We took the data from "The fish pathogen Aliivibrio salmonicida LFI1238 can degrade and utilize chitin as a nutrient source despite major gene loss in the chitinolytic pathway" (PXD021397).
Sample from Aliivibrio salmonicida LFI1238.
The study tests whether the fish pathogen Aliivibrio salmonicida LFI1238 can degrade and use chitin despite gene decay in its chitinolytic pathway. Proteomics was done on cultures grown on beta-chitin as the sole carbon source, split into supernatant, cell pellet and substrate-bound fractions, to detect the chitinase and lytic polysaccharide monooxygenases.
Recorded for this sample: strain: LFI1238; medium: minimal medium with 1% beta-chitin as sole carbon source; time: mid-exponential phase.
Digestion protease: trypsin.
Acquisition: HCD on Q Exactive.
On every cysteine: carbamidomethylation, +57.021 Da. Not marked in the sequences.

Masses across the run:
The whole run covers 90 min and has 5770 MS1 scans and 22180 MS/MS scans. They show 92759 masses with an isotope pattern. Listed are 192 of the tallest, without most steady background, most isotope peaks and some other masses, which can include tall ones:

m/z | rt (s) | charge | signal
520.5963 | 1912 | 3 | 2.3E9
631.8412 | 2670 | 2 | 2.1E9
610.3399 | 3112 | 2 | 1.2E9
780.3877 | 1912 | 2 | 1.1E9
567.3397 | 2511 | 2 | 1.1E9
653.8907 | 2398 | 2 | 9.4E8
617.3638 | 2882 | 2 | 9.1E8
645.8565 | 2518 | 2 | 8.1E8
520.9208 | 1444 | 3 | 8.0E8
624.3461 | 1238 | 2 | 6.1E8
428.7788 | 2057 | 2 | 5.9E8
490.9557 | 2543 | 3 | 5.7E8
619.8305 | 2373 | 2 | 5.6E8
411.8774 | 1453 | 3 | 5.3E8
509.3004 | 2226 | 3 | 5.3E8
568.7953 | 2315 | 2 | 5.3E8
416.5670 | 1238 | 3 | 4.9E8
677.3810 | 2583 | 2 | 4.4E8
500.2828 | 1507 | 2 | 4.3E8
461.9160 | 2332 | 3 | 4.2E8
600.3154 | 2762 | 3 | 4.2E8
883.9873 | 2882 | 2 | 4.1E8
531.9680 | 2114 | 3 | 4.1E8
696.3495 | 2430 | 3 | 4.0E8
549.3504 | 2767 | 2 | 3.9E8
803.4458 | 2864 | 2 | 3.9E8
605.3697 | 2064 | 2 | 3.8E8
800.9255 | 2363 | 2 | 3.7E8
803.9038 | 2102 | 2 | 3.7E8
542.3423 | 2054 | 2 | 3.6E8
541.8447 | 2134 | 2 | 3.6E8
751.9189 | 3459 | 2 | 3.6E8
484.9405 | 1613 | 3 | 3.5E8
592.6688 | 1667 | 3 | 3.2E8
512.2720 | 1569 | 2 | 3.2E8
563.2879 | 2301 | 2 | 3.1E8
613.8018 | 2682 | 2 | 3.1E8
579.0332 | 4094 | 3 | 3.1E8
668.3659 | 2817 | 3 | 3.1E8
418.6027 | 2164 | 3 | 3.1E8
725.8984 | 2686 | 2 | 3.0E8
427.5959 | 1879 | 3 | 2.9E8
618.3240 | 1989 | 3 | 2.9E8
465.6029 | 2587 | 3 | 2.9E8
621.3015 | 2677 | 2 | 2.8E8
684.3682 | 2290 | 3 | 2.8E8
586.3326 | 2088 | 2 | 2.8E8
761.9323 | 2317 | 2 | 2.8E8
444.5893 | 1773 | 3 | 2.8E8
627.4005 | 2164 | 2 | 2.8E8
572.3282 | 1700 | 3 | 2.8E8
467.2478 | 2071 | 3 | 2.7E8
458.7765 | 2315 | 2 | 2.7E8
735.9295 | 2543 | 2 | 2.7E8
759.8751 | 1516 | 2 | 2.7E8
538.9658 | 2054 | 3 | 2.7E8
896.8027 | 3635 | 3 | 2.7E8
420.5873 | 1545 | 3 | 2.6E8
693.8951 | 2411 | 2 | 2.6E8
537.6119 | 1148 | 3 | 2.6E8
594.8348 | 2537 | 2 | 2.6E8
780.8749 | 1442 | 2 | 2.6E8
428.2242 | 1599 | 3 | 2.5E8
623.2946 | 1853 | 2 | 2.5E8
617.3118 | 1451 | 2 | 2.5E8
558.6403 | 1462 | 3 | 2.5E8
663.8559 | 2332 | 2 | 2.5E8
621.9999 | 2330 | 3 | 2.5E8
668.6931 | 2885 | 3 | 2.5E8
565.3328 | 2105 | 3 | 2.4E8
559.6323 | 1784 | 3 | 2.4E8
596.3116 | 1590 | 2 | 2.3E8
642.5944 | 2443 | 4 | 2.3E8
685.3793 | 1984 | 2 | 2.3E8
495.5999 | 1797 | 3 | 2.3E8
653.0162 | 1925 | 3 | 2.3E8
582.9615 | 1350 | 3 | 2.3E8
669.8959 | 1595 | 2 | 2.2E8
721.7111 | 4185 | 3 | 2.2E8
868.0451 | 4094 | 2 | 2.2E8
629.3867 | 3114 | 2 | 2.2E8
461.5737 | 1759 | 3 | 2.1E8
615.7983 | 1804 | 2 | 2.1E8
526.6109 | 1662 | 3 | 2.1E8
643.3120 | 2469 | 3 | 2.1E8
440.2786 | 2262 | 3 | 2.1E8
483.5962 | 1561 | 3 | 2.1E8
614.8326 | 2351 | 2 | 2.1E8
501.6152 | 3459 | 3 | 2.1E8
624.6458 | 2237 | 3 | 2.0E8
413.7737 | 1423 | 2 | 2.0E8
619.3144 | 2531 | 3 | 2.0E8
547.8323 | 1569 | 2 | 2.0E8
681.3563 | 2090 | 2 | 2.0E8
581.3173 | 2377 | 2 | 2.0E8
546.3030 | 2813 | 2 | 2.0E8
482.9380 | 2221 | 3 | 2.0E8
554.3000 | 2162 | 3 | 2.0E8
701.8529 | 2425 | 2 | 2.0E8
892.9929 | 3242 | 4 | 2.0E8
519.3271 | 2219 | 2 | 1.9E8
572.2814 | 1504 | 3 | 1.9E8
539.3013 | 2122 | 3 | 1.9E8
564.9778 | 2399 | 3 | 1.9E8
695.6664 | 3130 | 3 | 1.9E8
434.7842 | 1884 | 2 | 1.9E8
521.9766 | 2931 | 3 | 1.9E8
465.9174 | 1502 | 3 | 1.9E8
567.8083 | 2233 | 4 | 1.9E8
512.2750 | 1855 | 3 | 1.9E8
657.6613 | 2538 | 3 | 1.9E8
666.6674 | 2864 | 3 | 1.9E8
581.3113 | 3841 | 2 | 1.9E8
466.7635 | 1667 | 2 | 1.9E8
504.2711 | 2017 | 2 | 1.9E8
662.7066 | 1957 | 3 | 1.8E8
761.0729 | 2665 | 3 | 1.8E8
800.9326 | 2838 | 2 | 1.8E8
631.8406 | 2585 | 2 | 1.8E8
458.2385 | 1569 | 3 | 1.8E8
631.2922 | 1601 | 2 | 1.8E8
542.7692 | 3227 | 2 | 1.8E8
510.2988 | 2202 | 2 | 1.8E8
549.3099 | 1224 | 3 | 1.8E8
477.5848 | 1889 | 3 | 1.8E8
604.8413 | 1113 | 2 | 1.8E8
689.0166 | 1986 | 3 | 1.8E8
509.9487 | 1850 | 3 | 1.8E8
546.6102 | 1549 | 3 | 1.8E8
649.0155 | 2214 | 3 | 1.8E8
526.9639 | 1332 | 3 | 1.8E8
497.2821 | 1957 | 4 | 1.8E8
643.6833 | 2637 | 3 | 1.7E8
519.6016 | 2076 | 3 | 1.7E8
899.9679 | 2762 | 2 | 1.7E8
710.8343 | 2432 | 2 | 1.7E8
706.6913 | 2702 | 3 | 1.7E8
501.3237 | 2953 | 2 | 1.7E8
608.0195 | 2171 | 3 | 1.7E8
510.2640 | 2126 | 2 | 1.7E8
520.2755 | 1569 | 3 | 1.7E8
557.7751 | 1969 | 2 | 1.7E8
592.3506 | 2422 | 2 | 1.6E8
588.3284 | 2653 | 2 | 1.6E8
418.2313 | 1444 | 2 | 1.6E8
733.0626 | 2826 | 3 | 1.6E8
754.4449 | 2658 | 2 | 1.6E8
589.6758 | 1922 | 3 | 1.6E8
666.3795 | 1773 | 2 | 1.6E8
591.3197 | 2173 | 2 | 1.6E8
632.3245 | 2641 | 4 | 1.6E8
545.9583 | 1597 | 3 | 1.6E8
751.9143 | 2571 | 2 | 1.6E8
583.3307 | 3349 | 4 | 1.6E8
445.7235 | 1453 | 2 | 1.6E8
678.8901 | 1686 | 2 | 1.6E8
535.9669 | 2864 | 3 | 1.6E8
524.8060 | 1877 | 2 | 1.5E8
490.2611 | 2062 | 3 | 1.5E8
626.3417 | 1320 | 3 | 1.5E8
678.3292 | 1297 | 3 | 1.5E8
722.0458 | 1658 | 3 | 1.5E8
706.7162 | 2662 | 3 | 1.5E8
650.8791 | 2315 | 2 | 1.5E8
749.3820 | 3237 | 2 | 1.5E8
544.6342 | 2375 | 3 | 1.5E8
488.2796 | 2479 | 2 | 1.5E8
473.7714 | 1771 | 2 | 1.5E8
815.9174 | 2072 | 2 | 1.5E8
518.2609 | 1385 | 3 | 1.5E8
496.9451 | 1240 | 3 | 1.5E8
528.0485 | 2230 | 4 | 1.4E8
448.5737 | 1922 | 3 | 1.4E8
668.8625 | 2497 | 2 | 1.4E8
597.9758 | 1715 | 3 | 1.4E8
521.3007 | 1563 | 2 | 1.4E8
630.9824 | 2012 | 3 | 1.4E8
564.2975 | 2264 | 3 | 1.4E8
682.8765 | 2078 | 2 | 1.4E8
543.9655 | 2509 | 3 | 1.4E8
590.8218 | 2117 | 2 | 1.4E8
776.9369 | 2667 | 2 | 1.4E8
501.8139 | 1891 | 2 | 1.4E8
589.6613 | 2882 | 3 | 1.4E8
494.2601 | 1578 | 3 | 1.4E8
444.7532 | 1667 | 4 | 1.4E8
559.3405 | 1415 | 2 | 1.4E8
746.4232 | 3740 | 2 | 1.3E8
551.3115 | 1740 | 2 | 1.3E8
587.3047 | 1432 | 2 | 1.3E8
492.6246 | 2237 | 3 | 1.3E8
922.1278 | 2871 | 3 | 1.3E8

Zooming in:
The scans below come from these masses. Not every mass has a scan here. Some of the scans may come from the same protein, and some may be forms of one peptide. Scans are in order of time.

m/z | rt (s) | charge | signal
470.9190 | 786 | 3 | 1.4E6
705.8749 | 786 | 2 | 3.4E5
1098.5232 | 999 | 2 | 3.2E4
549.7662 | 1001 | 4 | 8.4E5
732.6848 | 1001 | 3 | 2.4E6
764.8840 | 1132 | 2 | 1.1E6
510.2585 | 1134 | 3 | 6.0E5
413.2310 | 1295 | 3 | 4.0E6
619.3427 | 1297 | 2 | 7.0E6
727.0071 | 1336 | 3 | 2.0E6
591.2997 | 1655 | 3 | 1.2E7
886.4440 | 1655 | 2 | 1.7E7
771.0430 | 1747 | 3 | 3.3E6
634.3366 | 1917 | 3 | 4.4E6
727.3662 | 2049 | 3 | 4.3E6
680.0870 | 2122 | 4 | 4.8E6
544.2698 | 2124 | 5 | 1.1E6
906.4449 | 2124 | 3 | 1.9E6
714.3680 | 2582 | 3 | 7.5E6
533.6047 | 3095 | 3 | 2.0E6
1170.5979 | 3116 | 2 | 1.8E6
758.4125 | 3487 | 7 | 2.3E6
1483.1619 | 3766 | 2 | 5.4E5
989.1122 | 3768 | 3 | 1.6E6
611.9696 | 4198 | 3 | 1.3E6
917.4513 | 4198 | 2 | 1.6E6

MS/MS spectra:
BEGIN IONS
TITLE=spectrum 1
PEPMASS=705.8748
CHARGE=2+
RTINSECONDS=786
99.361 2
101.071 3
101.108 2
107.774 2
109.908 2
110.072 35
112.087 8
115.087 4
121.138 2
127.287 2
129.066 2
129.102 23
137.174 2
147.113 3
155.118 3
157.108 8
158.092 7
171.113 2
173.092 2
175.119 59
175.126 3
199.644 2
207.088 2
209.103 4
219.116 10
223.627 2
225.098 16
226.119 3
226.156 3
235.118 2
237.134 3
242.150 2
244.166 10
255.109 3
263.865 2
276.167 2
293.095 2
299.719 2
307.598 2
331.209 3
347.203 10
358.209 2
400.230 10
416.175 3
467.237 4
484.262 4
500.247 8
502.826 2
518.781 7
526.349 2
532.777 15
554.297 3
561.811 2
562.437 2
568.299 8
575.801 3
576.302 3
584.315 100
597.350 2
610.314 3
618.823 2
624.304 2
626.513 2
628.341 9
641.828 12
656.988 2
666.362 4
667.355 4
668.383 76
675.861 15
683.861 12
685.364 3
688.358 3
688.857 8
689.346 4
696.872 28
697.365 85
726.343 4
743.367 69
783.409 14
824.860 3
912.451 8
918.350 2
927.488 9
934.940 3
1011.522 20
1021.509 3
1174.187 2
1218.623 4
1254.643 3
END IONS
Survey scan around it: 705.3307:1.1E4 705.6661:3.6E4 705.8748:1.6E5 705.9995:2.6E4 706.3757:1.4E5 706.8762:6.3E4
Marked peaks:
101.108 → a1
110.072 → immonium H
112.087 → immonium R-NH3
157.108 → y1-H2O
158.092 → y1-NH3
173.092 → AT internal
175.119 → y1
209.103 → HA internal
226.119 → b2-H2O
276.167 → y2
347.203 → y3
400.230 → b3
467.237 → y4-NH3
484.262 → y4
500.247 → DRVE internal
532.777 → b9++
568.299 → b10++
575.801 → y10-NH3++
576.302 → y10-NH3++ isotope
584.315 → y10++
597.350 → y5
618.823 → b11++
628.341 → b5
641.828 → y11++
668.383 → y6
696.872 → p-H2O++
697.365 → p-NH3++
726.343 → b6-NH3
743.367 → b6
783.409 → y7
912.451 → y8
927.488 → b8
1011.522 → y9
1218.623 → b11-H2O
Best match: KDRVEDALHATR
Match probability: 99%

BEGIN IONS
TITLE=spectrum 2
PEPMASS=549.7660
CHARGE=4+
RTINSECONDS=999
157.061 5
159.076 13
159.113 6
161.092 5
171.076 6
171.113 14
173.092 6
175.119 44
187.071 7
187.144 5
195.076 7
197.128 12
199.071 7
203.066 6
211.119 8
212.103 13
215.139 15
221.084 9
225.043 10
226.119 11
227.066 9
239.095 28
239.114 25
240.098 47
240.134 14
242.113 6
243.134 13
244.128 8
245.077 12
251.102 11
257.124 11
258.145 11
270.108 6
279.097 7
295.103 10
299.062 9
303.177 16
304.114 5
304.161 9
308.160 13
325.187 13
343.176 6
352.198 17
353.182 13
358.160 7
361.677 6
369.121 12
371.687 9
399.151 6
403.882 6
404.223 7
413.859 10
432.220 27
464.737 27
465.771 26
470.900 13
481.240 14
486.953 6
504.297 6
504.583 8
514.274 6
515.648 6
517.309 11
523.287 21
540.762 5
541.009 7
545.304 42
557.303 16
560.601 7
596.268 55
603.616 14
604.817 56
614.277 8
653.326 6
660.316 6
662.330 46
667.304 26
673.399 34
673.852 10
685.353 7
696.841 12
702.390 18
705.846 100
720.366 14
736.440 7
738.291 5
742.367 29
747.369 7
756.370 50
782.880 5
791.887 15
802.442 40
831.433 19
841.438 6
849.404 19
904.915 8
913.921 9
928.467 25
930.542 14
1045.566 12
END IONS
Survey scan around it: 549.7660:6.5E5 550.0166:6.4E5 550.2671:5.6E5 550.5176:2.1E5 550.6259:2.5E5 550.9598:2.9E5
Marked peaks:
159.076 → DA-CO internal
173.092 → AT internal
175.119 → y1
187.071 → DA internal
203.066 → SD internal
215.139 → IE-CO internal
227.066 → ED-H2O internal
239.114 → b2-H2O
240.098 → b2-NH3
240.134 → KE-H2O internal
243.134 → IE internal
244.128 → DK internal
245.077 → ED internal
251.102 → DY-CO internal
257.124 → b2
258.145 → KE internal
279.097 → DY internal
304.114 → TSD internal
304.161 → y2
352.198 → b3-H2O
353.182 → b3-NH3
358.160 → IED internal
432.220 → y3
465.771 → y7++
470.900 → y11+++
481.240 → b4-H2O
504.583 → y12+++
523.287 → y8++
545.304 → y4
596.268 → b5-H2O
604.817 → y9++
614.277 → b5
653.326 → y10-H2O++
662.330 → y10++
667.304 → b6-H2O
673.399 → y5
696.841 → y11-H2O++
705.846 → y11++
747.369 → y12-H2O++
756.370 → y12++
782.880 → y13-H2O++
791.887 → y13++
802.442 → y6
849.404 → y14++
904.915 → y15-H2O++
913.921 → y15++
930.542 → y7
1045.566 → y8
Best match: QQIEDATSDYDKEKLQER
Match probability: 99%

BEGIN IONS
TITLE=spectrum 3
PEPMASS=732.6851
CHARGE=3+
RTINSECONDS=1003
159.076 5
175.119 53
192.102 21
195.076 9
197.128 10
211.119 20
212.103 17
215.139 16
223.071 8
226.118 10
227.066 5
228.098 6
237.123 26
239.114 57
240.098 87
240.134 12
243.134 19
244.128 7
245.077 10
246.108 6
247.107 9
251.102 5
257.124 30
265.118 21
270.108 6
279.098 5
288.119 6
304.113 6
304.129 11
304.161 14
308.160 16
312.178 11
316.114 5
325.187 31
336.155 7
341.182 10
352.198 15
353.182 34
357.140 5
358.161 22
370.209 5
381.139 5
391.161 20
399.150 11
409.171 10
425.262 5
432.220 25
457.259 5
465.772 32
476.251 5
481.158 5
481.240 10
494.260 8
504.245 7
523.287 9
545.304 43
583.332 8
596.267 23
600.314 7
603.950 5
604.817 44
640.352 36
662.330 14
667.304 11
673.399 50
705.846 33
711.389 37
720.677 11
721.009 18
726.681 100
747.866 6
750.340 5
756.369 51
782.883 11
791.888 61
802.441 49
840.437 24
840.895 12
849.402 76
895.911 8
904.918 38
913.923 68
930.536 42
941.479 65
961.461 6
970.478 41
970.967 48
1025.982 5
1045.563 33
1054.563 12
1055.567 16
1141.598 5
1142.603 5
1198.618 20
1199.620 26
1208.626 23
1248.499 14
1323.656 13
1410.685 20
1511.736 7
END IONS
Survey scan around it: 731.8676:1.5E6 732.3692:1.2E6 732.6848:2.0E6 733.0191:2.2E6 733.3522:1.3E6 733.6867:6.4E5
Same neutral mass as scan 2, at another charge and at about the same time. Shared peaks include scan 2's y8++, y9++, y10++, y11++, y12++, y13++, y14++ and y15++.
Marked peaks:
175.119 → y1
215.139 → IE-CO internal
227.066 → ED-H2O internal
239.114 → b2-H2O
240.098 → b2-NH3
243.134 → IE internal
244.128 → DK internal
245.077 → ED internal
251.102 → DY-CO internal
257.124 → b2
270.108 → DAT-H2O internal
279.098 → DY internal
288.119 → DAT internal
304.113 → TSD internal
304.161 → y2
316.114 → EDA internal
352.198 → b3-H2O
353.182 → b3-NH3
358.161 → IED internal
370.209 → b3
432.220 → y3
457.259 → y7-NH3++
465.772 → y7++
481.158 → SDYD internal
481.240 → b4-H2O
523.287 → y8++
545.304 → y4
596.267 → b5-H2O
604.817 → y9++
662.330 → y10++
667.304 → b6-H2O
673.399 → y5
705.846 → y11++
726.681 → p-H2O+++
756.369 → y12++
782.883 → y13-H2O++
791.888 → y13++
802.441 → y6
840.895 → y14-NH3++
849.402 → y14++
904.918 → y15-H2O++
913.923 → y15++
930.536 → y7
961.461 → y16-H2O++
1025.982 → y17-NH3++
1045.563 → y8
1208.626 → y9
1248.499 → b11-H2O
1323.656 → y10
1410.685 → y11
1511.736 → y12
Best match: QQIEDATSDYDKEKLQER
Match probability: 99%
Probable co-eluting peptide: YTGSITEAGGTIHR/2 at m/z 731.87, with b2 265.118, y2 312.178, b4 409.171, y3 425.262, y5 583.332, y6 640.352, y7 711.389, y8 840.437, y9 941.479, y10 1054.563, y11 1141.598, y12 1198.618

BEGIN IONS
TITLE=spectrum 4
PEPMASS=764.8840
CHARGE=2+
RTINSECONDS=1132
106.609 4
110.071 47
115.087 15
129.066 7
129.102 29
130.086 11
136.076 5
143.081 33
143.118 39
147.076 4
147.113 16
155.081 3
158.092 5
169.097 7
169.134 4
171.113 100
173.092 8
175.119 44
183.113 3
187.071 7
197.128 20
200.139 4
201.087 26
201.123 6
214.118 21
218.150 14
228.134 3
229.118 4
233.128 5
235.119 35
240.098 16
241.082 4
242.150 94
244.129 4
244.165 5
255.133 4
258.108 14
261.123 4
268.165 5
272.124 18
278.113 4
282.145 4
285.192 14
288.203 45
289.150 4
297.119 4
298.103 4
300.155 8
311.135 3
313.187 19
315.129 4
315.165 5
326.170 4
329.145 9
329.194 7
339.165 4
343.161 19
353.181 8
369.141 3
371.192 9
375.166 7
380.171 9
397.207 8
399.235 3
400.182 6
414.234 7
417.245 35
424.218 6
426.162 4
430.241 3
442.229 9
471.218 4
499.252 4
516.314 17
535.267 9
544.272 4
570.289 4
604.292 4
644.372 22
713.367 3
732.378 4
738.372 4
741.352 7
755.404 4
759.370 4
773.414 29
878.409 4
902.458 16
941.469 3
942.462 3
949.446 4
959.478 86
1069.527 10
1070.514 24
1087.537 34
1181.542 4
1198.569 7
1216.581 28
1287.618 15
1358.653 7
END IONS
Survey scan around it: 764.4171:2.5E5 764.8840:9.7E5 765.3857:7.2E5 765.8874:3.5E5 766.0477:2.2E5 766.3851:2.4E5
Marked peaks:
115.087 → AA-CO internal
143.081 → AA internal
143.118 → a2
158.092 → y1-NH3
171.113 → b2
173.092 → AE-CO internal
175.119 → y1
187.071 → GE internal
200.139 → QV-CO internal
201.087 → AE internal
201.123 → VE-CO internal
214.118 → AAA internal
228.134 → QV internal
229.118 → VE internal
240.098 → EQ-H2O internal
242.150 → b3
258.108 → EQ internal
272.124 → AAE internal
285.192 → a4
288.203 → y2
297.119 → EQG-H2O internal
311.135 → AEQ-H2O internal
313.187 → b4
315.129 → EQG internal
329.145 → AEQ internal
343.161 → AAAE internal
399.235 → y3-H2O
400.182 → AAEQ internal
414.234 → a5
417.245 → y3
424.218 → b5-H2O
442.229 → b5
516.314 → y4
535.267 → y9-H2O++
544.272 → y9++
570.289 → b6
644.372 → y5
755.404 → y6-H2O
773.414 → y6
902.458 → y7
941.469 → y8-H2O
959.478 → y8
1069.527 → y9-H2O
1070.514 → y9-NH3
1087.537 → y9
1198.569 → y10-H2O
1216.581 → y10
1287.618 → y11
1358.653 → y12
Best match: VAAAEQGEEQVEIR
Match probability: 99%
Probable co-eluting peptide: HPYNVSLVSSM[Oxidation]IAHHGEAEAK/3 at m/z 765.04, with y1 147.113, y2 218.150, b2 235.119, y6 604.292, y7 741.352, y8 878.409, y9 949.446

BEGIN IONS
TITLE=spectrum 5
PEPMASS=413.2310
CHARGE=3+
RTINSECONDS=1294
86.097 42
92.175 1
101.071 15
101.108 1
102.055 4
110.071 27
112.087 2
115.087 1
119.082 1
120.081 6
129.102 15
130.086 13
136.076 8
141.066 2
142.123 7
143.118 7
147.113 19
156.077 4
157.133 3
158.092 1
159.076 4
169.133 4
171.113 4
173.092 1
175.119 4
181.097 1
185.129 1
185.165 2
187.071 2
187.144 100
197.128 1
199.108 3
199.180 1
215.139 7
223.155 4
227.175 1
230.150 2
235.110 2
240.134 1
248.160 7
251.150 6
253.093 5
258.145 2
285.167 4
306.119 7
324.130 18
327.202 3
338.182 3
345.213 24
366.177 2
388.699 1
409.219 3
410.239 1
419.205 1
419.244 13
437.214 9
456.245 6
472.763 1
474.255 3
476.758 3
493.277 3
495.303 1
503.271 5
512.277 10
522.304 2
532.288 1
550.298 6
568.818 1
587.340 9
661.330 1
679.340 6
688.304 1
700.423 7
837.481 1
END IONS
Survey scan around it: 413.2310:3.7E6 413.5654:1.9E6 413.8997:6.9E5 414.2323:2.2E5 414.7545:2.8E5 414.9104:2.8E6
Marked peaks:
86.097 → immonium L/I
101.108 → immonium K
102.055 → immonium E
110.071 → immonium H
129.102 → y1-H2O
130.086 → y1-NH3
147.113 → y1
157.133 → IA-CO internal
159.076 → AD-CO internal
171.113 → PT-CO internal
181.097 → PT-H2O internal
185.129 → IA internal
187.071 → AD internal
187.144 → a2
197.128 → b2-H2O
199.108 → PT internal
199.180 → LI-CO internal
215.139 → b2
223.155 → HL-CO internal
227.175 → LI internal
230.150 → y2-H2O
248.160 → y2
251.150 → HL internal
253.093 → DH internal
285.167 → y5-H2O++
324.130 → ADH internal
327.202 → y3-H2O
345.213 → y3
366.177 → DHL internal
410.239 → y7-H2O++
419.244 → y7++
437.214 → IADH internal
456.245 → y4-H2O
474.255 → y4
476.758 → y8++
493.277 → HLIE internal
503.271 → y9-H2O++
512.277 → y9++
568.818 → y10++
587.340 → y5
700.423 → y6
837.481 → y7
Best match: TIADHLIEPTK
Match probability: 99%

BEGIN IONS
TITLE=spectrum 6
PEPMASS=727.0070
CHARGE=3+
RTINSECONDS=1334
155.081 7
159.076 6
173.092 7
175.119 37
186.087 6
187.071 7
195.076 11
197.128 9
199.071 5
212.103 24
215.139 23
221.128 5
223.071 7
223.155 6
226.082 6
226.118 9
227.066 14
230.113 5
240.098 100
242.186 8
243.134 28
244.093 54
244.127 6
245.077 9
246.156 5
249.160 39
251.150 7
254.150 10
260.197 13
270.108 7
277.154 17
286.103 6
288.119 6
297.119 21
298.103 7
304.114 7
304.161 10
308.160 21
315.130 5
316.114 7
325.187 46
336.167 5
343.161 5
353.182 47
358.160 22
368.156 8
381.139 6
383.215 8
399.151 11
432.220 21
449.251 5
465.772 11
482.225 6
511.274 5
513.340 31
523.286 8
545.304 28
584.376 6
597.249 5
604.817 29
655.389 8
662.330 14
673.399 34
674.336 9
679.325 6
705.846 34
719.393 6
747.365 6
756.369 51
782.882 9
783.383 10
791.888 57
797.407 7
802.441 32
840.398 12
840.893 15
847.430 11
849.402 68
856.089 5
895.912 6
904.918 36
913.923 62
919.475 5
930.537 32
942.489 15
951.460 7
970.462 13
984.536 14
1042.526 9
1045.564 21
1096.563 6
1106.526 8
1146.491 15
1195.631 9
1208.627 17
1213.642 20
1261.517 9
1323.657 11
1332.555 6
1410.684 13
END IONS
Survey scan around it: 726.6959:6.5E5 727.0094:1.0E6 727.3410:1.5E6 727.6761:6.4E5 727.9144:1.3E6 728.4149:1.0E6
Compared with scan 3, this peptide measures about 17.03 Da lighter. The peaks in common include that scan's y10, y10++, y11, y11++, y12++, y13++, y14++ and y15++. Shifted by that mass: that scan's b3 to 353.182.
Marked peaks:
155.081 → AT-H2O internal
159.076 → DA-CO internal
173.092 → AT internal
175.119 → y1
187.071 → DA internal
212.103 → a2
215.139 → IE-CO internal
223.071 → b2-NH3
227.066 → ED-H2O internal
240.098 → b2
243.134 → IE internal
244.127 → DK internal
245.077 → ED internal
270.108 → DAT-H2O internal
286.103 → TSD-H2O internal
288.119 → DAT internal
298.103 → EDA-H2O internal
304.114 → TSD internal
304.161 → y2
316.114 → EDA internal
325.187 → a3
353.182 → b3
358.160 → IED internal
432.220 → y3
465.772 → y7++
482.225 → b4
523.286 → y8++
545.304 → y4
597.249 → b5
604.817 → y9++
655.389 → y5-H2O
662.330 → y10++
673.399 → y5
705.846 → y11++
747.365 → y12-H2O++
756.369 → y12++
782.882 → y13-H2O++
783.383 → y13-NH3++
791.888 → y13++
802.441 → y6
840.398 → y14-H2O++
840.893 → y14-NH3++
849.402 → y14++
904.918 → y15-H2O++
913.923 → y15++
930.537 → y7
970.462 → y16++
1045.564 → y8
1208.627 → y9
1323.657 → y10
1410.684 → y11
Best match: [Gln->pyro-Glu]-QQIEDATSDYDKEKLQER
Match probability: 99%
Probable co-eluting peptide: KITQGDDLAPGVLK/2 at m/z 727.91, with b2 242.186, y2 260.197, y5 513.340, y6 584.376, b9 942.489, y10 984.536, b11 1096.563, b12 1195.631, y12 1213.642

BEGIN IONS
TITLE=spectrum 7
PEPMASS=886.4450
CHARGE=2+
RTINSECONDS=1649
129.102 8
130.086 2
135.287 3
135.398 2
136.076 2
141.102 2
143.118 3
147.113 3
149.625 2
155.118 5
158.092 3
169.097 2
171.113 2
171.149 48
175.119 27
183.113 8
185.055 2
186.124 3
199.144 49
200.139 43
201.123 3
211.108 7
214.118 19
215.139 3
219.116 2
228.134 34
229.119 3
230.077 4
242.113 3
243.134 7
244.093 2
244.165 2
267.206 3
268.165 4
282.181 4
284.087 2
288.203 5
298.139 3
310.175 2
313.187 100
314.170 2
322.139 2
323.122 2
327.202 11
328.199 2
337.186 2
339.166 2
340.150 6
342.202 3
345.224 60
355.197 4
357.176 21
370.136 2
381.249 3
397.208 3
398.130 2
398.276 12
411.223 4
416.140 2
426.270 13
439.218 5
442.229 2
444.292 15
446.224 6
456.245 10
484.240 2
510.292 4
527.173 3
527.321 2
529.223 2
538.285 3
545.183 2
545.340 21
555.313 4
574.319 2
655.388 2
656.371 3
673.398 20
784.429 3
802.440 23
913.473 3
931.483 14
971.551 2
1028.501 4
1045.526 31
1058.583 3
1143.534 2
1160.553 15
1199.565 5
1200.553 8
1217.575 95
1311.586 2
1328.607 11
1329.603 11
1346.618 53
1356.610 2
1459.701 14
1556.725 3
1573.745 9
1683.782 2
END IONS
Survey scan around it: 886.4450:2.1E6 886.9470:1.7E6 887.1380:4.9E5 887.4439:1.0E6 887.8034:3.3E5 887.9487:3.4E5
Marked peaks:
143.118 → GI-CO internal
158.092 → y1-NH3
171.113 → GI internal
171.149 → a2
175.119 → y1
183.113 → TV-H2O internal
186.124 → VN-CO internal
199.144 → b2
200.139 → NL-CO internal
201.123 → TV internal
214.118 → VN internal
215.139 → LE-CO internal
228.134 → NL internal
230.077 → DN internal
243.134 → LE internal
244.093 → NE internal
288.203 → y2
313.187 → b3
327.202 → VNL internal
328.199 → y3-NH3
339.166 → NLE-H2O internal
345.224 → y3
357.176 → NLE internal
398.276 → a4
416.140 → EGDN internal
426.270 → b4
444.292 → y4
456.245 → VNLE internal
527.321 → a5
538.285 → b5-NH3
545.340 → y5
555.313 → b5
655.388 → y6-H2O
656.371 → y6-NH3
673.398 → y6
784.429 → y7-H2O
802.440 → y7
913.473 → y8-H2O
931.483 → y8
1028.501 → y9-NH3
1045.526 → y9
1143.534 → y10-NH3
1160.553 → y10
1199.565 → y11-H2O
1200.553 → y11-NH3
1217.575 → y11
1328.607 → b12
1329.603 → b12 isotope
1346.618 → y12
1459.701 → y13
1556.725 → y14-NH3
1573.745 → y14
Best match: VVNLEGDNEEQTVGIR
Match probability: 99%

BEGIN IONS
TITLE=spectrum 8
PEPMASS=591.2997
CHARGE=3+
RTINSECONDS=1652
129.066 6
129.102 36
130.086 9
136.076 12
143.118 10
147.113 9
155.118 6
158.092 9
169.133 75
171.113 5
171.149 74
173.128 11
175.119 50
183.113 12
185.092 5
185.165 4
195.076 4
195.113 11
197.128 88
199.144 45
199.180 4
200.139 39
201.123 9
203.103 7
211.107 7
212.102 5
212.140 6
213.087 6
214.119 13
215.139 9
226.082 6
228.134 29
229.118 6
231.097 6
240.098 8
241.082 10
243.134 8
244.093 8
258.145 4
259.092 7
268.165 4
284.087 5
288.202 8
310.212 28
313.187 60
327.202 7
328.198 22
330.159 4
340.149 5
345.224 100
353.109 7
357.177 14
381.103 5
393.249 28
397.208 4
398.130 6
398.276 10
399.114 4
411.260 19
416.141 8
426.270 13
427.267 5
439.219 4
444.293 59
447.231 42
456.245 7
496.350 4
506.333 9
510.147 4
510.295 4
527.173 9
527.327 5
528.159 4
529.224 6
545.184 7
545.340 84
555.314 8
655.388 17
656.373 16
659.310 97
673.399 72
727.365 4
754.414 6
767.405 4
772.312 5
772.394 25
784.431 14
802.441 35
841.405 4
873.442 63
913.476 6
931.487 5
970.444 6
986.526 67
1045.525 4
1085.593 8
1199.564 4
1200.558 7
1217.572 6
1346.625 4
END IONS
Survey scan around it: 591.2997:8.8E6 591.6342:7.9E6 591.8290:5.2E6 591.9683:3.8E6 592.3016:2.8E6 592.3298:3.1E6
Same neutral mass as scan 7, at another charge and at about the same time. Shared peaks include that scan's y4, y5, y6, y7, y8, y9, y11 and y12.
Marked peaks:
143.118 → GI-CO internal
158.092 → y1-NH3
171.113 → GI internal
171.149 → a2
173.128 → TV-CO internal
175.119 → y1
183.113 → TV-H2O internal
199.144 → b2
200.139 → NL-CO internal
201.123 → TV internal
214.119 → VN internal
215.139 → LE-CO internal
226.082 → NE-H2O internal
228.134 → NL internal
231.097 → EE-CO internal
241.082 → EE-H2O internal
243.134 → LE internal
244.093 → NE internal
258.145 → TVG internal
259.092 → EE internal
288.202 → y2
313.187 → b3
327.202 → VNL internal
328.198 → y3-NH3
345.224 → y3
357.177 → NLE internal
398.276 → a4
416.141 → EGDN internal
426.270 → b4
427.267 → y4-NH3
444.293 → y4
456.245 → VNLE internal
527.327 → y5-H2O
545.340 → y5
555.314 → b5
655.388 → y6-H2O
656.373 → y6-NH3
673.399 → y6
727.365 → b7
784.431 → y7-H2O
802.441 → y7
841.405 → b8
913.476 → y8-H2O
931.487 → y8
970.444 → b9
1045.525 → y9
1199.564 → y11-H2O
1200.558 → y11-NH3
1217.572 → y11
1346.625 → y12
Best match: VVNLEGDNEEQTVGIR
Match probability: 99%

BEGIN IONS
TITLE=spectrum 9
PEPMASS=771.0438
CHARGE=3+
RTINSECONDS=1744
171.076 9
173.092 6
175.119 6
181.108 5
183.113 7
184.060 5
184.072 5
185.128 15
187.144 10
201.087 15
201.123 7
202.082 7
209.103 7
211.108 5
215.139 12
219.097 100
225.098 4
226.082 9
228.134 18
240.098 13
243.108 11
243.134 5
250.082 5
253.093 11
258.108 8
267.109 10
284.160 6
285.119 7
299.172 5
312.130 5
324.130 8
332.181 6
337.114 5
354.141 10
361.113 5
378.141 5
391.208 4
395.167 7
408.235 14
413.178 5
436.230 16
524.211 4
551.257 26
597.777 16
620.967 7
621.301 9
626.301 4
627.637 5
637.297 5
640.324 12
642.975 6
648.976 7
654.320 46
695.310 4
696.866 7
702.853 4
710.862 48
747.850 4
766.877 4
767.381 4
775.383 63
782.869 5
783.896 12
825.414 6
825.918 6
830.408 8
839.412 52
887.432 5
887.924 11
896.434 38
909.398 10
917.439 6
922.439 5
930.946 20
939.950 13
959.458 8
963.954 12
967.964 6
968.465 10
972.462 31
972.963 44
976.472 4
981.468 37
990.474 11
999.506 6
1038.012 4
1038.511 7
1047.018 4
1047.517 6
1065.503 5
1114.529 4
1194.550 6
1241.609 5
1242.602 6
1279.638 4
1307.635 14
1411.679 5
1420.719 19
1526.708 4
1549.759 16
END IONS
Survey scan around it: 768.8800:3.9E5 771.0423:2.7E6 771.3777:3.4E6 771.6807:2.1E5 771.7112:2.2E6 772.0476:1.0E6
Marked peaks:
181.108 → AH-CO internal
184.072 → NS-H2O internal
185.128 → LA internal
187.144 → TL-CO internal
201.087 → y2-H2O
202.082 → NS internal
209.103 → AH internal
211.108 → b2-NH3
215.139 → TL internal
219.097 → y2
225.098 → HD-CO internal
228.134 → b2
240.098 → EQ-H2O internal
243.108 → QN internal
243.134 → EL internal
253.093 → HD internal
258.108 → EQ internal
299.172 → b3
324.130 → AHD internal
332.181 → y3
408.235 → a4
436.230 → b4
551.257 → b5
597.777 → b11++
654.320 → b12++
695.310 → b7
710.862 → b13++
766.877 → b14-NH3++
767.381 → b14-NH3++ isotope
775.383 → b14++
830.408 → b15-H2O++
839.412 → b15++
887.432 → b16-H2O++
887.924 → b16-NH3++
896.434 → b16++
909.398 → b9
930.946 → b17-H2O++
939.950 → b17++
981.468 → b18-H2O++
990.474 → b18++
1038.012 → b19-H2O++
1038.511 → b19-NH3++
1047.018 → b19++
1047.517 → b19++ isotope
1065.503 → b10
1194.550 → b11
1279.638 → a12
1307.635 → b12
1420.719 → b13
1549.759 → b14
Best match: LNAHDGSVDRELLEQNSTLAE
Match probability: 99%

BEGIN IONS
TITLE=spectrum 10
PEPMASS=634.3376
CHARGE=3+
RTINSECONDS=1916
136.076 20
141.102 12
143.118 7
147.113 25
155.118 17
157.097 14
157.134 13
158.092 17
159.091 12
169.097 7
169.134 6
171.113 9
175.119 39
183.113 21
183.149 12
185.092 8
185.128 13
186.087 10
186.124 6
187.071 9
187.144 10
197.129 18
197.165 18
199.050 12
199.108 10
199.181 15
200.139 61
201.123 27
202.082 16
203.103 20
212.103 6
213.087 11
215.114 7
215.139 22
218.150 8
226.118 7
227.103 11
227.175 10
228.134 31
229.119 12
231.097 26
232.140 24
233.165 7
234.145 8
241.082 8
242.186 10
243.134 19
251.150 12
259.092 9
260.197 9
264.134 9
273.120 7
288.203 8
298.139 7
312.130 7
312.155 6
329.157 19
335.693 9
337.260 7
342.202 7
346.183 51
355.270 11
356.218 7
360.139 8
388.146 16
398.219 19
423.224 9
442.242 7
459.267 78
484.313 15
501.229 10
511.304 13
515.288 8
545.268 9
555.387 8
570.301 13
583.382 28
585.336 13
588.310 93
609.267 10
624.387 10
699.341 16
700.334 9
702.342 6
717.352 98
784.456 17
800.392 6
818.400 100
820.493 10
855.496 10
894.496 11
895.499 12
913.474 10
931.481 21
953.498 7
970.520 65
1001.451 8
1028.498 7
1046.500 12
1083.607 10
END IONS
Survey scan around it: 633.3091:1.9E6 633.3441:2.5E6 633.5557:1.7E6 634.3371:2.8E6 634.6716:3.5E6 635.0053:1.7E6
Marked peaks:
158.092 → y1-NH3
169.134 → b3-H2O++
175.119 → y1
186.087 → NA internal
187.071 → AD internal
187.144 → LT-CO internal
197.129 → LT-H2O internal
199.181 → IL-CO internal
200.139 → LN-CO internal
201.123 → EV-CO internal
202.082 → SN internal
203.103 → TE-CO internal
213.087 → TE-H2O internal
215.114 → y2-NH3
215.139 → LT internal
227.175 → IL internal
228.134 → LN internal
229.119 → EV internal
231.097 → TE internal
232.140 → y2
234.145 → b4-NH3++
241.082 → EE-H2O internal
242.186 → b2
243.134 → LE internal
259.092 → EE internal
273.120 → SNA internal
329.157 → y3-NH3
337.260 → b3-H2O
342.202 → LEV internal
346.183 → y3
355.270 → b3
356.218 → ILE internal
360.139 → TEE internal
388.146 → SNAD internal
442.242 → y4-NH3
459.267 → y4
484.313 → b4
555.387 → a5
570.301 → y5-H2O
583.382 → b5
588.310 → y5
699.341 → y6-H2O
717.352 → y6
784.456 → b7
800.392 → y7-H2O
818.400 → y7
855.496 → b8
913.474 → y8-H2O
931.481 → y8
953.498 → b9-NH3
970.520 → b9
1028.498 → y9-H2O
1083.607 → b10
Best match: KILEVSNADLTEELNGR
Match probability: 99%

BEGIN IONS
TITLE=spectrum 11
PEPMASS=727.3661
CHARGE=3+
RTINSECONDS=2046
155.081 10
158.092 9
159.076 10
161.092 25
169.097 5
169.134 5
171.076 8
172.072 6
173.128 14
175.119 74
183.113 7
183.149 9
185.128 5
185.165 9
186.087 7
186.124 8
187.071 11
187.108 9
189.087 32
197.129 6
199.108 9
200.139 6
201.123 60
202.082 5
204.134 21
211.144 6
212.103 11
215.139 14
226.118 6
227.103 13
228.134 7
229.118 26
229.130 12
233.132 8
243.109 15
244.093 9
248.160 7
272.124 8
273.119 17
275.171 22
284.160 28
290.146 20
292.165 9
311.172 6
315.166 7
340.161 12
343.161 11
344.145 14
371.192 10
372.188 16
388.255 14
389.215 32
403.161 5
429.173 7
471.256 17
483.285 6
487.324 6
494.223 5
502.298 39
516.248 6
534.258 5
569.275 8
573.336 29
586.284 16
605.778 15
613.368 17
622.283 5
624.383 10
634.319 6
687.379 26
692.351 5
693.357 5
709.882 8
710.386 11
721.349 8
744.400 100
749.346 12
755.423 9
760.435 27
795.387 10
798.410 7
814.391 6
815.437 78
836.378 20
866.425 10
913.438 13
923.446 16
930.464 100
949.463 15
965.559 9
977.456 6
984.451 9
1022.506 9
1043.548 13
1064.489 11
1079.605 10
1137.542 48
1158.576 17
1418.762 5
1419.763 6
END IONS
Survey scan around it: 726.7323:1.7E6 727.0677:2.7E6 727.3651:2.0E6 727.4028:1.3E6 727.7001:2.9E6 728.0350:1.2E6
Marked peaks:
158.092 → y1-NH3
159.076 → DA-CO internal
161.092 → a2
171.076 → b2-H2O
172.072 → GN internal
173.128 → SL-CO internal
175.119 → y1
183.113 → SL-H2O internal
185.128 → AL internal
186.087 → NA internal
187.071 → DA internal
189.087 → b2
201.123 → SL internal
228.134 → AGV internal
229.118 → DI internal
243.109 → AGN internal
244.093 → DAG internal
272.124 → GVD internal
273.119 → y2-NH3
284.160 → b3-H2O
290.146 → y2
292.165 → YK internal
315.166 → KDA internal
343.161 → DAGV internal
344.145 → DID internal
371.192 → b4-H2O
372.188 → y3-NH3
389.215 → y3
494.223 → SYKD internal
502.298 → y4
534.258 → b5-H2O
569.275 → b11++
573.336 → y5
687.379 → y6
693.357 → y14++
744.400 → y7
795.387 → b7
798.410 → y8-NH3
815.437 → y8
866.425 → b8
913.438 → y9-NH3
923.446 → b9
930.464 → y9
1043.548 → y10
1137.542 → b11
1158.576 → y11
Best match: TSLSYKDAGVDIDAGNALVDR
Match probability: 99%
Probable co-eluting peptide: KLNSAVFPGGQGGPLMHVIAGK/3 at m/z 726.73, with y2 204.134, y3 275.171, y4 388.255, y5 487.324, b6 613.368, y6 624.383, y7 755.423, b7 760.435, y9 965.559, y11 1079.605, y15 1418.762

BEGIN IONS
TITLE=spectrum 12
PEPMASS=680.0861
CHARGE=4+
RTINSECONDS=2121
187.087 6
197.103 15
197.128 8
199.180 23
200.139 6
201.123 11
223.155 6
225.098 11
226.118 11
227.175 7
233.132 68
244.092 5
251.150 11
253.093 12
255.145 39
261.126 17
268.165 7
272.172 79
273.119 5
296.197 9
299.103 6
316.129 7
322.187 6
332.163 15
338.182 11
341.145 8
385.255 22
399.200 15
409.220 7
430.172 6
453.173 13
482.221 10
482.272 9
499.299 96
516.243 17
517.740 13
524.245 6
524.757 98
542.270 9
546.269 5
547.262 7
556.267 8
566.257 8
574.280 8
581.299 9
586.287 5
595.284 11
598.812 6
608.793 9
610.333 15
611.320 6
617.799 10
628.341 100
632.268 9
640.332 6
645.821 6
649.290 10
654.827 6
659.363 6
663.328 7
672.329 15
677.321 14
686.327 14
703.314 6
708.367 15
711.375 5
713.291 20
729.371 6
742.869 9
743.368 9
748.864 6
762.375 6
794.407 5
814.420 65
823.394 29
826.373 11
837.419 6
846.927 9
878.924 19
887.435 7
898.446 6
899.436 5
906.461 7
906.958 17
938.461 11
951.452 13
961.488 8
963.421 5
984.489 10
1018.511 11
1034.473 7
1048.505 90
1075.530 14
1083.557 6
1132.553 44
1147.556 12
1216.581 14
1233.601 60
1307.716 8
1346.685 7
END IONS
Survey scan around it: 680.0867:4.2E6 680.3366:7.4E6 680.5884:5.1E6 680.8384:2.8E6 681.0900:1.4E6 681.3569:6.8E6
Marked peaks:
197.103 → SH-CO internal
197.128 → b2-CH4SO
201.123 → IS internal
223.155 → IH-CO internal
225.098 → SH internal
233.132 → a2
244.092 → EN internal
251.150 → IH internal
253.093 → HD internal
255.145 → y2-NH3
261.126 → b2
268.165 → b3-CH4SO
272.172 → y2
273.119 → TGGG internal
316.129 → WE internal
322.187 → IHA internal
332.163 → b3
338.182 → ISH internal
385.255 → y3
399.200 → y6-NH3++
409.220 → HAIS internal
430.172 → WEN internal
453.173 → AEHD internal
482.221 → b8++
482.272 → y4-NH3
499.299 → y4
517.740 → b9++
574.280 → b10++
586.287 → b17+++
608.793 → b11-H2O++
610.333 → y5-H2O
611.320 → y5-NH3
617.799 → b11++
628.341 → y5
649.290 → b6-CH4SO
677.321 → b12-H2O++
686.327 → b12++
713.291 → b6
742.869 → b13++
743.368 → b13++ isotope
762.375 → b7-CH4SO
814.420 → y6
826.373 → b7
878.924 → b17++
899.436 → b8-CH4SO
961.488 → y7
1018.511 → y8
1034.473 → b9
1075.530 → y9
1083.557 → b10-CH4SO
1132.553 → y10
1147.556 → b10
1216.581 → b11-H2O
1233.601 → y11
1346.685 → y12
Best match: M[Oxidation]IAEHDIHAISHITGGGFWENIPR
Match probability: 99%

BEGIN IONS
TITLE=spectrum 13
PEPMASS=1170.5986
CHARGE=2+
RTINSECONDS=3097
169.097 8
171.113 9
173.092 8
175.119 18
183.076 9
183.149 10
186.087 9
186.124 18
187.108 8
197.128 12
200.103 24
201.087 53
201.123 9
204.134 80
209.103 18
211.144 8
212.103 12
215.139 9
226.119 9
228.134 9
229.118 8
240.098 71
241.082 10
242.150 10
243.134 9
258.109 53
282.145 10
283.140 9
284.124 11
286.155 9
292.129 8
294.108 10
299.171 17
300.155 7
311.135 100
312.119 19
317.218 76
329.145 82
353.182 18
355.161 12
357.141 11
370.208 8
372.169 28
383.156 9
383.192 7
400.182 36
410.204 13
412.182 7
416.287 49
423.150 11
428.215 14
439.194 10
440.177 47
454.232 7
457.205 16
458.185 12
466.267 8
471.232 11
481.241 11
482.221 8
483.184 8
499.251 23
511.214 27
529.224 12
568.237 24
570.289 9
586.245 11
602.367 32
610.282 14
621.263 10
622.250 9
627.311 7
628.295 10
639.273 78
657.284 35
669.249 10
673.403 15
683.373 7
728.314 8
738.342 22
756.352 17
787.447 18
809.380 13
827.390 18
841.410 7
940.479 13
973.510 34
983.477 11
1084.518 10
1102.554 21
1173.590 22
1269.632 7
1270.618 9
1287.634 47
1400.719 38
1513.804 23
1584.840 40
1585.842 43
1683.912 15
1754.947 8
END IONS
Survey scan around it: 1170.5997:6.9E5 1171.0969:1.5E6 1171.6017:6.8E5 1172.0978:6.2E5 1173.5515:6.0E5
Marked peaks:
171.113 → AV internal
173.092 → AE-CO internal
183.076 → AE-H2O internal
186.087 → NA internal
186.124 → y2-H2O
187.108 → y2-NH3
200.103 → QA internal
201.087 → AE internal
204.134 → y2
228.134 → LN internal
240.098 → b2-H2O
241.082 → b2-NH3
242.150 → AVA internal
258.109 → b2
286.155 → WV internal
299.171 → QAV internal
311.135 → b3-H2O
312.119 → b3-NH3
317.218 → y3
329.145 → b3
370.208 → QAVA internal
372.169 → NAW internal
400.182 → AEQA internal
416.287 → y4
428.215 → EQAV internal
440.177 → b4-H2O
457.205 → QAEQ internal
458.185 → b4
471.232 → NAWV internal
568.237 → b5-H2O
586.245 → b5
602.367 → y5
639.273 → b6-H2O
657.284 → b6
673.403 → y6
738.342 → b7-H2O
756.352 → b7
787.447 → y7
809.380 → b8-H2O
827.390 → b8
940.479 → b9
973.510 → y9
1102.554 → y10
1173.590 → y11
1269.632 → y12-H2O
1270.618 → y12-NH3
1287.634 → y12
1400.719 → y13
1513.804 → y14
1584.840 → y15
1585.842 → y15 isotope
1683.912 → y16
1754.947 → y17
Best match: EQAEQAVALLNAEGENAWVIGK
Match probability: 99%

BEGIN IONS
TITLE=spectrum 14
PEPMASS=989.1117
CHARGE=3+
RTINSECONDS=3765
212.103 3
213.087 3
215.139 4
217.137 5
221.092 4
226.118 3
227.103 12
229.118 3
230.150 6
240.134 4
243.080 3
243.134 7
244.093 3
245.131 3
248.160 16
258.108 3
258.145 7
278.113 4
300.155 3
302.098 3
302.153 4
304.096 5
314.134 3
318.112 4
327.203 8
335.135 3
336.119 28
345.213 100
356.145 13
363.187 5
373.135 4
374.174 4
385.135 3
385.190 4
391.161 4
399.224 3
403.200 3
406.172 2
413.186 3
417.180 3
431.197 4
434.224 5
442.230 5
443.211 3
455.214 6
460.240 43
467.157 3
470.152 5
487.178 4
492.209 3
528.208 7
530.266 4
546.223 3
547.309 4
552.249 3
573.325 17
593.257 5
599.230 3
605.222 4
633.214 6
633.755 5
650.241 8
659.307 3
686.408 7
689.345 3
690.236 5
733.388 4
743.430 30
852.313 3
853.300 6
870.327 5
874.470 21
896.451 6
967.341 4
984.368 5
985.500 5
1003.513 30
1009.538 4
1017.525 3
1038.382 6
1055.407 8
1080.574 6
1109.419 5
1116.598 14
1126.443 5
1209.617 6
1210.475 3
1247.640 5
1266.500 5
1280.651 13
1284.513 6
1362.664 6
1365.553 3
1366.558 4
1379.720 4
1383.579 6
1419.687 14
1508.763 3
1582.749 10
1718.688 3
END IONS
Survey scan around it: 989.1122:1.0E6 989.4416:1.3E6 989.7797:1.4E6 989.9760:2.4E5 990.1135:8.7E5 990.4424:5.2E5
Marked peaks:
213.087 → DP internal
215.139 → IE-CO internal
217.137 → MI-CO internal
221.092 → YG internal
229.118 → LD internal
230.150 → y2-H2O
240.134 → TGV-H2O internal
243.134 → IE internal
245.131 → MI internal
248.160 → y2
258.108 → b3
258.145 → TGV internal
278.113 → NY internal
302.098 → GED internal
302.153 → MGI internal
304.096 → GDM internal
314.134 → DPT internal
318.112 → EMG internal
327.203 → y3-H2O
335.135 → NYG internal
336.119 → YGD internal
345.213 → y3
373.135 → b4
374.174 → MIE internal
399.224 → GILD internal
406.172 → GYNA internal
417.180 → GDMI internal
431.197 → IEMG internal
442.230 → y4-H2O
443.211 → y4-NH3
460.240 → y4
467.157 → YGDM internal
470.152 → b5-NH3
487.178 → b5
573.325 → y5
633.214 → b6-NH3
650.241 → b6
686.408 → y6
690.236 → b7-NH3
743.430 → y7
852.313 → b8-H2O
853.300 → b8-NH3
870.327 → b8
874.470 → y8
967.341 → b9-NH3
984.368 → b9
985.500 → y9-H2O
1003.513 → y9
1038.382 → b10-NH3
1055.407 → b10
1109.419 → b11-NH3
1116.598 → y10
1126.443 → b11
1210.475 → b12-NH3
1247.640 → y11
1266.500 → b13-H2O
1284.513 → b13
1362.664 → y12
1366.558 → b14-NH3
1383.579 → b14
1419.687 → y13
1582.749 → y14
1718.688 → b17
Best match: AGEDNYGYNAATGVYGDMIEMGILDPTK
Match probability: 99%

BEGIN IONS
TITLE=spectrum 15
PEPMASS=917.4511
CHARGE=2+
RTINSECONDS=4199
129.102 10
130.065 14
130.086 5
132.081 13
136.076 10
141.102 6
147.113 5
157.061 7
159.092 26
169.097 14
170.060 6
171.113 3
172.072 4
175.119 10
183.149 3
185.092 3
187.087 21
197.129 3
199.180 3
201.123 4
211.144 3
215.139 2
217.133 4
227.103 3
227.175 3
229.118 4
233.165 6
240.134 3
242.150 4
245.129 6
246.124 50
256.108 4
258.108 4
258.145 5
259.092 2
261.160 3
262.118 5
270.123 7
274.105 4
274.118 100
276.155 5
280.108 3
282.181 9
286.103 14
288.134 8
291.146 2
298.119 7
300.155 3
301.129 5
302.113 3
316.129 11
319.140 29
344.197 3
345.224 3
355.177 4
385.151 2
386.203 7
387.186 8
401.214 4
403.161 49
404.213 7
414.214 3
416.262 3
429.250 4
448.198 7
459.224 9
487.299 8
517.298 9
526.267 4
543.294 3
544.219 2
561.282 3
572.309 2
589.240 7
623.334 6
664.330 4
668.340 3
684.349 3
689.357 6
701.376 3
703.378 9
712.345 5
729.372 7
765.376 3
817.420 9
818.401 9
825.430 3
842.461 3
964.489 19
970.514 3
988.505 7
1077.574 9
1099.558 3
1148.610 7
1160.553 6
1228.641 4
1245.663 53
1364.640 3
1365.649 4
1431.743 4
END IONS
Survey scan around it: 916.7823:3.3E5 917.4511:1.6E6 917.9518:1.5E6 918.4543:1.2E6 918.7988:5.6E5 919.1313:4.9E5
Marked peaks:
129.102 → y1-H2O
130.086 → y1-NH3
141.102 → PA-CO internal
147.113 → y1
159.092 → immonium W
169.097 → PA internal
233.165 → IF-CO internal
242.150 → LQ internal
246.124 → a2
256.108 → b2-H2O
258.108 → QE internal
258.145 → y2-H2O
261.160 → IF internal
262.118 → FN internal
274.118 → b2
276.155 → y2
282.181 → PAI internal
288.134 → WE-CO internal
298.119 → WE-H2O internal
301.129 → NW internal
316.129 → WE internal
355.177 → WPA internal
385.151 → b3-H2O
386.203 → y3-H2O
387.186 → y3-NH3
403.161 → b3
404.213 → y3
414.214 → NWL internal
429.250 → PAIF internal
448.198 → FNW internal
517.298 → y4
543.294 → PAIFN internal
561.282 → IFNW internal
589.240 → b4
623.334 → y10++
703.378 → y5
729.372 → PAIFNW internal
817.420 → y6
964.489 → y7
1077.574 → y8
1148.610 → y9
1228.641 → y10-NH3
1245.663 → y10
1431.743 → y11
Best match: SWEWPAIFNWLQEK
Match probability: 99%

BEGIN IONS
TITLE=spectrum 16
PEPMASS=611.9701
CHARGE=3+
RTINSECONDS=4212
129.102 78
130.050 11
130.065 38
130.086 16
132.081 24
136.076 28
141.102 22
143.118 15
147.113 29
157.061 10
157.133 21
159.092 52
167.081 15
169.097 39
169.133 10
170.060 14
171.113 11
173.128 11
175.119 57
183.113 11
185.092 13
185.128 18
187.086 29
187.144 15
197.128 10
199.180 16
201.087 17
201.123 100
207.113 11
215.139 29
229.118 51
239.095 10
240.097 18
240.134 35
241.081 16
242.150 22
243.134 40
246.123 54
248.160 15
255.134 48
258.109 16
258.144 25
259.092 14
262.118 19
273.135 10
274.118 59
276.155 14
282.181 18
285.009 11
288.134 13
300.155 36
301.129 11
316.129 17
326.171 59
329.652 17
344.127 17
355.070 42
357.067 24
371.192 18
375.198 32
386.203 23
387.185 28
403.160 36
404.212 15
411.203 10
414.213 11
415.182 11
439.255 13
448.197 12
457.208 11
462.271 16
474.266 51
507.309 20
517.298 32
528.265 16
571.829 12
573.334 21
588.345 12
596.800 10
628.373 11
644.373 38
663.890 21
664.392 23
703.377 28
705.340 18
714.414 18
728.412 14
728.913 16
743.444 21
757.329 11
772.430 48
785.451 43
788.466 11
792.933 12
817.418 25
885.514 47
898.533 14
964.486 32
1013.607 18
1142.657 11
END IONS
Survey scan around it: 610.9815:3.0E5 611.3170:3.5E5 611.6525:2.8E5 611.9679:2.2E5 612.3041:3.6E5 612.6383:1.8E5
The same neutral mass as scan 15, in a different charge state and at about the same time. Shared peaks include scan 15's b3, y1, y2, y3, y4, y5, y6 and y7.
Marked peaks:
129.102 → y1-H2O
130.086 → y1-NH3
147.113 → y1
159.092 → immonium W
246.123 → a2
258.144 → y2-H2O
274.118 → b2
276.155 → y2
282.181 → PAI internal
371.192 → LQE internal
386.203 → y3-H2O
387.185 → y3-NH3
403.160 → b3
404.212 → y3
414.213 → NWL internal
448.197 → FNW internal
517.298 → y4
703.377 → y5
757.329 → b6
817.418 → y6
964.486 → y7
Best match: SWEWPAIFNWLQEK
Match probability: 99%

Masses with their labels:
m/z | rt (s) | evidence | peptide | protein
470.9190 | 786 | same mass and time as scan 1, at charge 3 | KDRVEDALHATR | groL1
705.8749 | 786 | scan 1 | KDRVEDALHATR | groL1
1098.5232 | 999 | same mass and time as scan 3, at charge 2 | QQIEDATSDYDKEKLQER | groL1
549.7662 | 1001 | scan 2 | QQIEDATSDYDKEKLQER | groL1
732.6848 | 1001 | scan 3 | QQIEDATSDYDKEKLQER | groL1
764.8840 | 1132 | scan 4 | VAAAEQGEEQVEIR | purM
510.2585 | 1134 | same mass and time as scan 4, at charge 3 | VAAAEQGEEQVEIR | purM
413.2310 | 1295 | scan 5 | TIADHLIEPTK | purM
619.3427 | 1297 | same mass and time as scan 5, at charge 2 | TIADHLIEPTK | purM
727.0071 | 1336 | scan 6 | [Gln->pyro-Glu]-QQIEDATSDYDKEKLQER | groL1
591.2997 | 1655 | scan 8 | VVNLEGDNEEQTVGIR | groL1
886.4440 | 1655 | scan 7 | VVNLEGDNEEQTVGIR | groL1
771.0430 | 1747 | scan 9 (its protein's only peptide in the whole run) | LNAHDGSVDRELLEQNSTLAE | Anti-sigma-E factor RseA (B6EKN4) (rests on one peptide)
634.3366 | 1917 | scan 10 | KILEVSNADLTEELNGR | purM
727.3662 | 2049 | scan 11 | TSLSYKDAGVDIDAGNALVDR | purM
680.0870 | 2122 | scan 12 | M[Oxidation]IAEHDIHAISHITGGGFWENIPR | purM
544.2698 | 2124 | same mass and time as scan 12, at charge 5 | M[Oxidation]IAEHDIHAISHITGGGFWENIPR | purM
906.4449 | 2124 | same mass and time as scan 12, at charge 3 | M[Oxidation]IAEHDIHAISHITGGGFWENIPR | purM
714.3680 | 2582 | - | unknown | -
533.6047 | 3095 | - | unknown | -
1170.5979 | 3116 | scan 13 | EQAEQAVALLNAEGENAWVIGK | purM
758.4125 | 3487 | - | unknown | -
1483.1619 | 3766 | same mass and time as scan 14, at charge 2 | AGEDNYGYNAATGVYGDMIEMGILDPTK | groL1
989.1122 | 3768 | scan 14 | AGEDNYGYNAATGVYGDMIEMGILDPTK | groL1
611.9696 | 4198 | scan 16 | SWEWPAIFNWLQEK | purM
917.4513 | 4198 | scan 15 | SWEWPAIFNWLQEK | purM

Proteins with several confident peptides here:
- Scans 1, 2, 3, 6, 7, 8 and 14: 4 peptides of Chaperonin GroEL (groL1, B6ENX0). These scans cover residues 351-368, 393-404, 426-441 and 471-498 of its 545 residues.
- Scans 4, 5, 10, 11, 12, 13, 15 and 16: 7 peptides of Phosphoribosylformylglycinamidine cyclo-ligase (purM, B6EJU3). These scans cover residues 6-26, 200-227, 236-259, 273-286 and 311-346 of its 346 residues.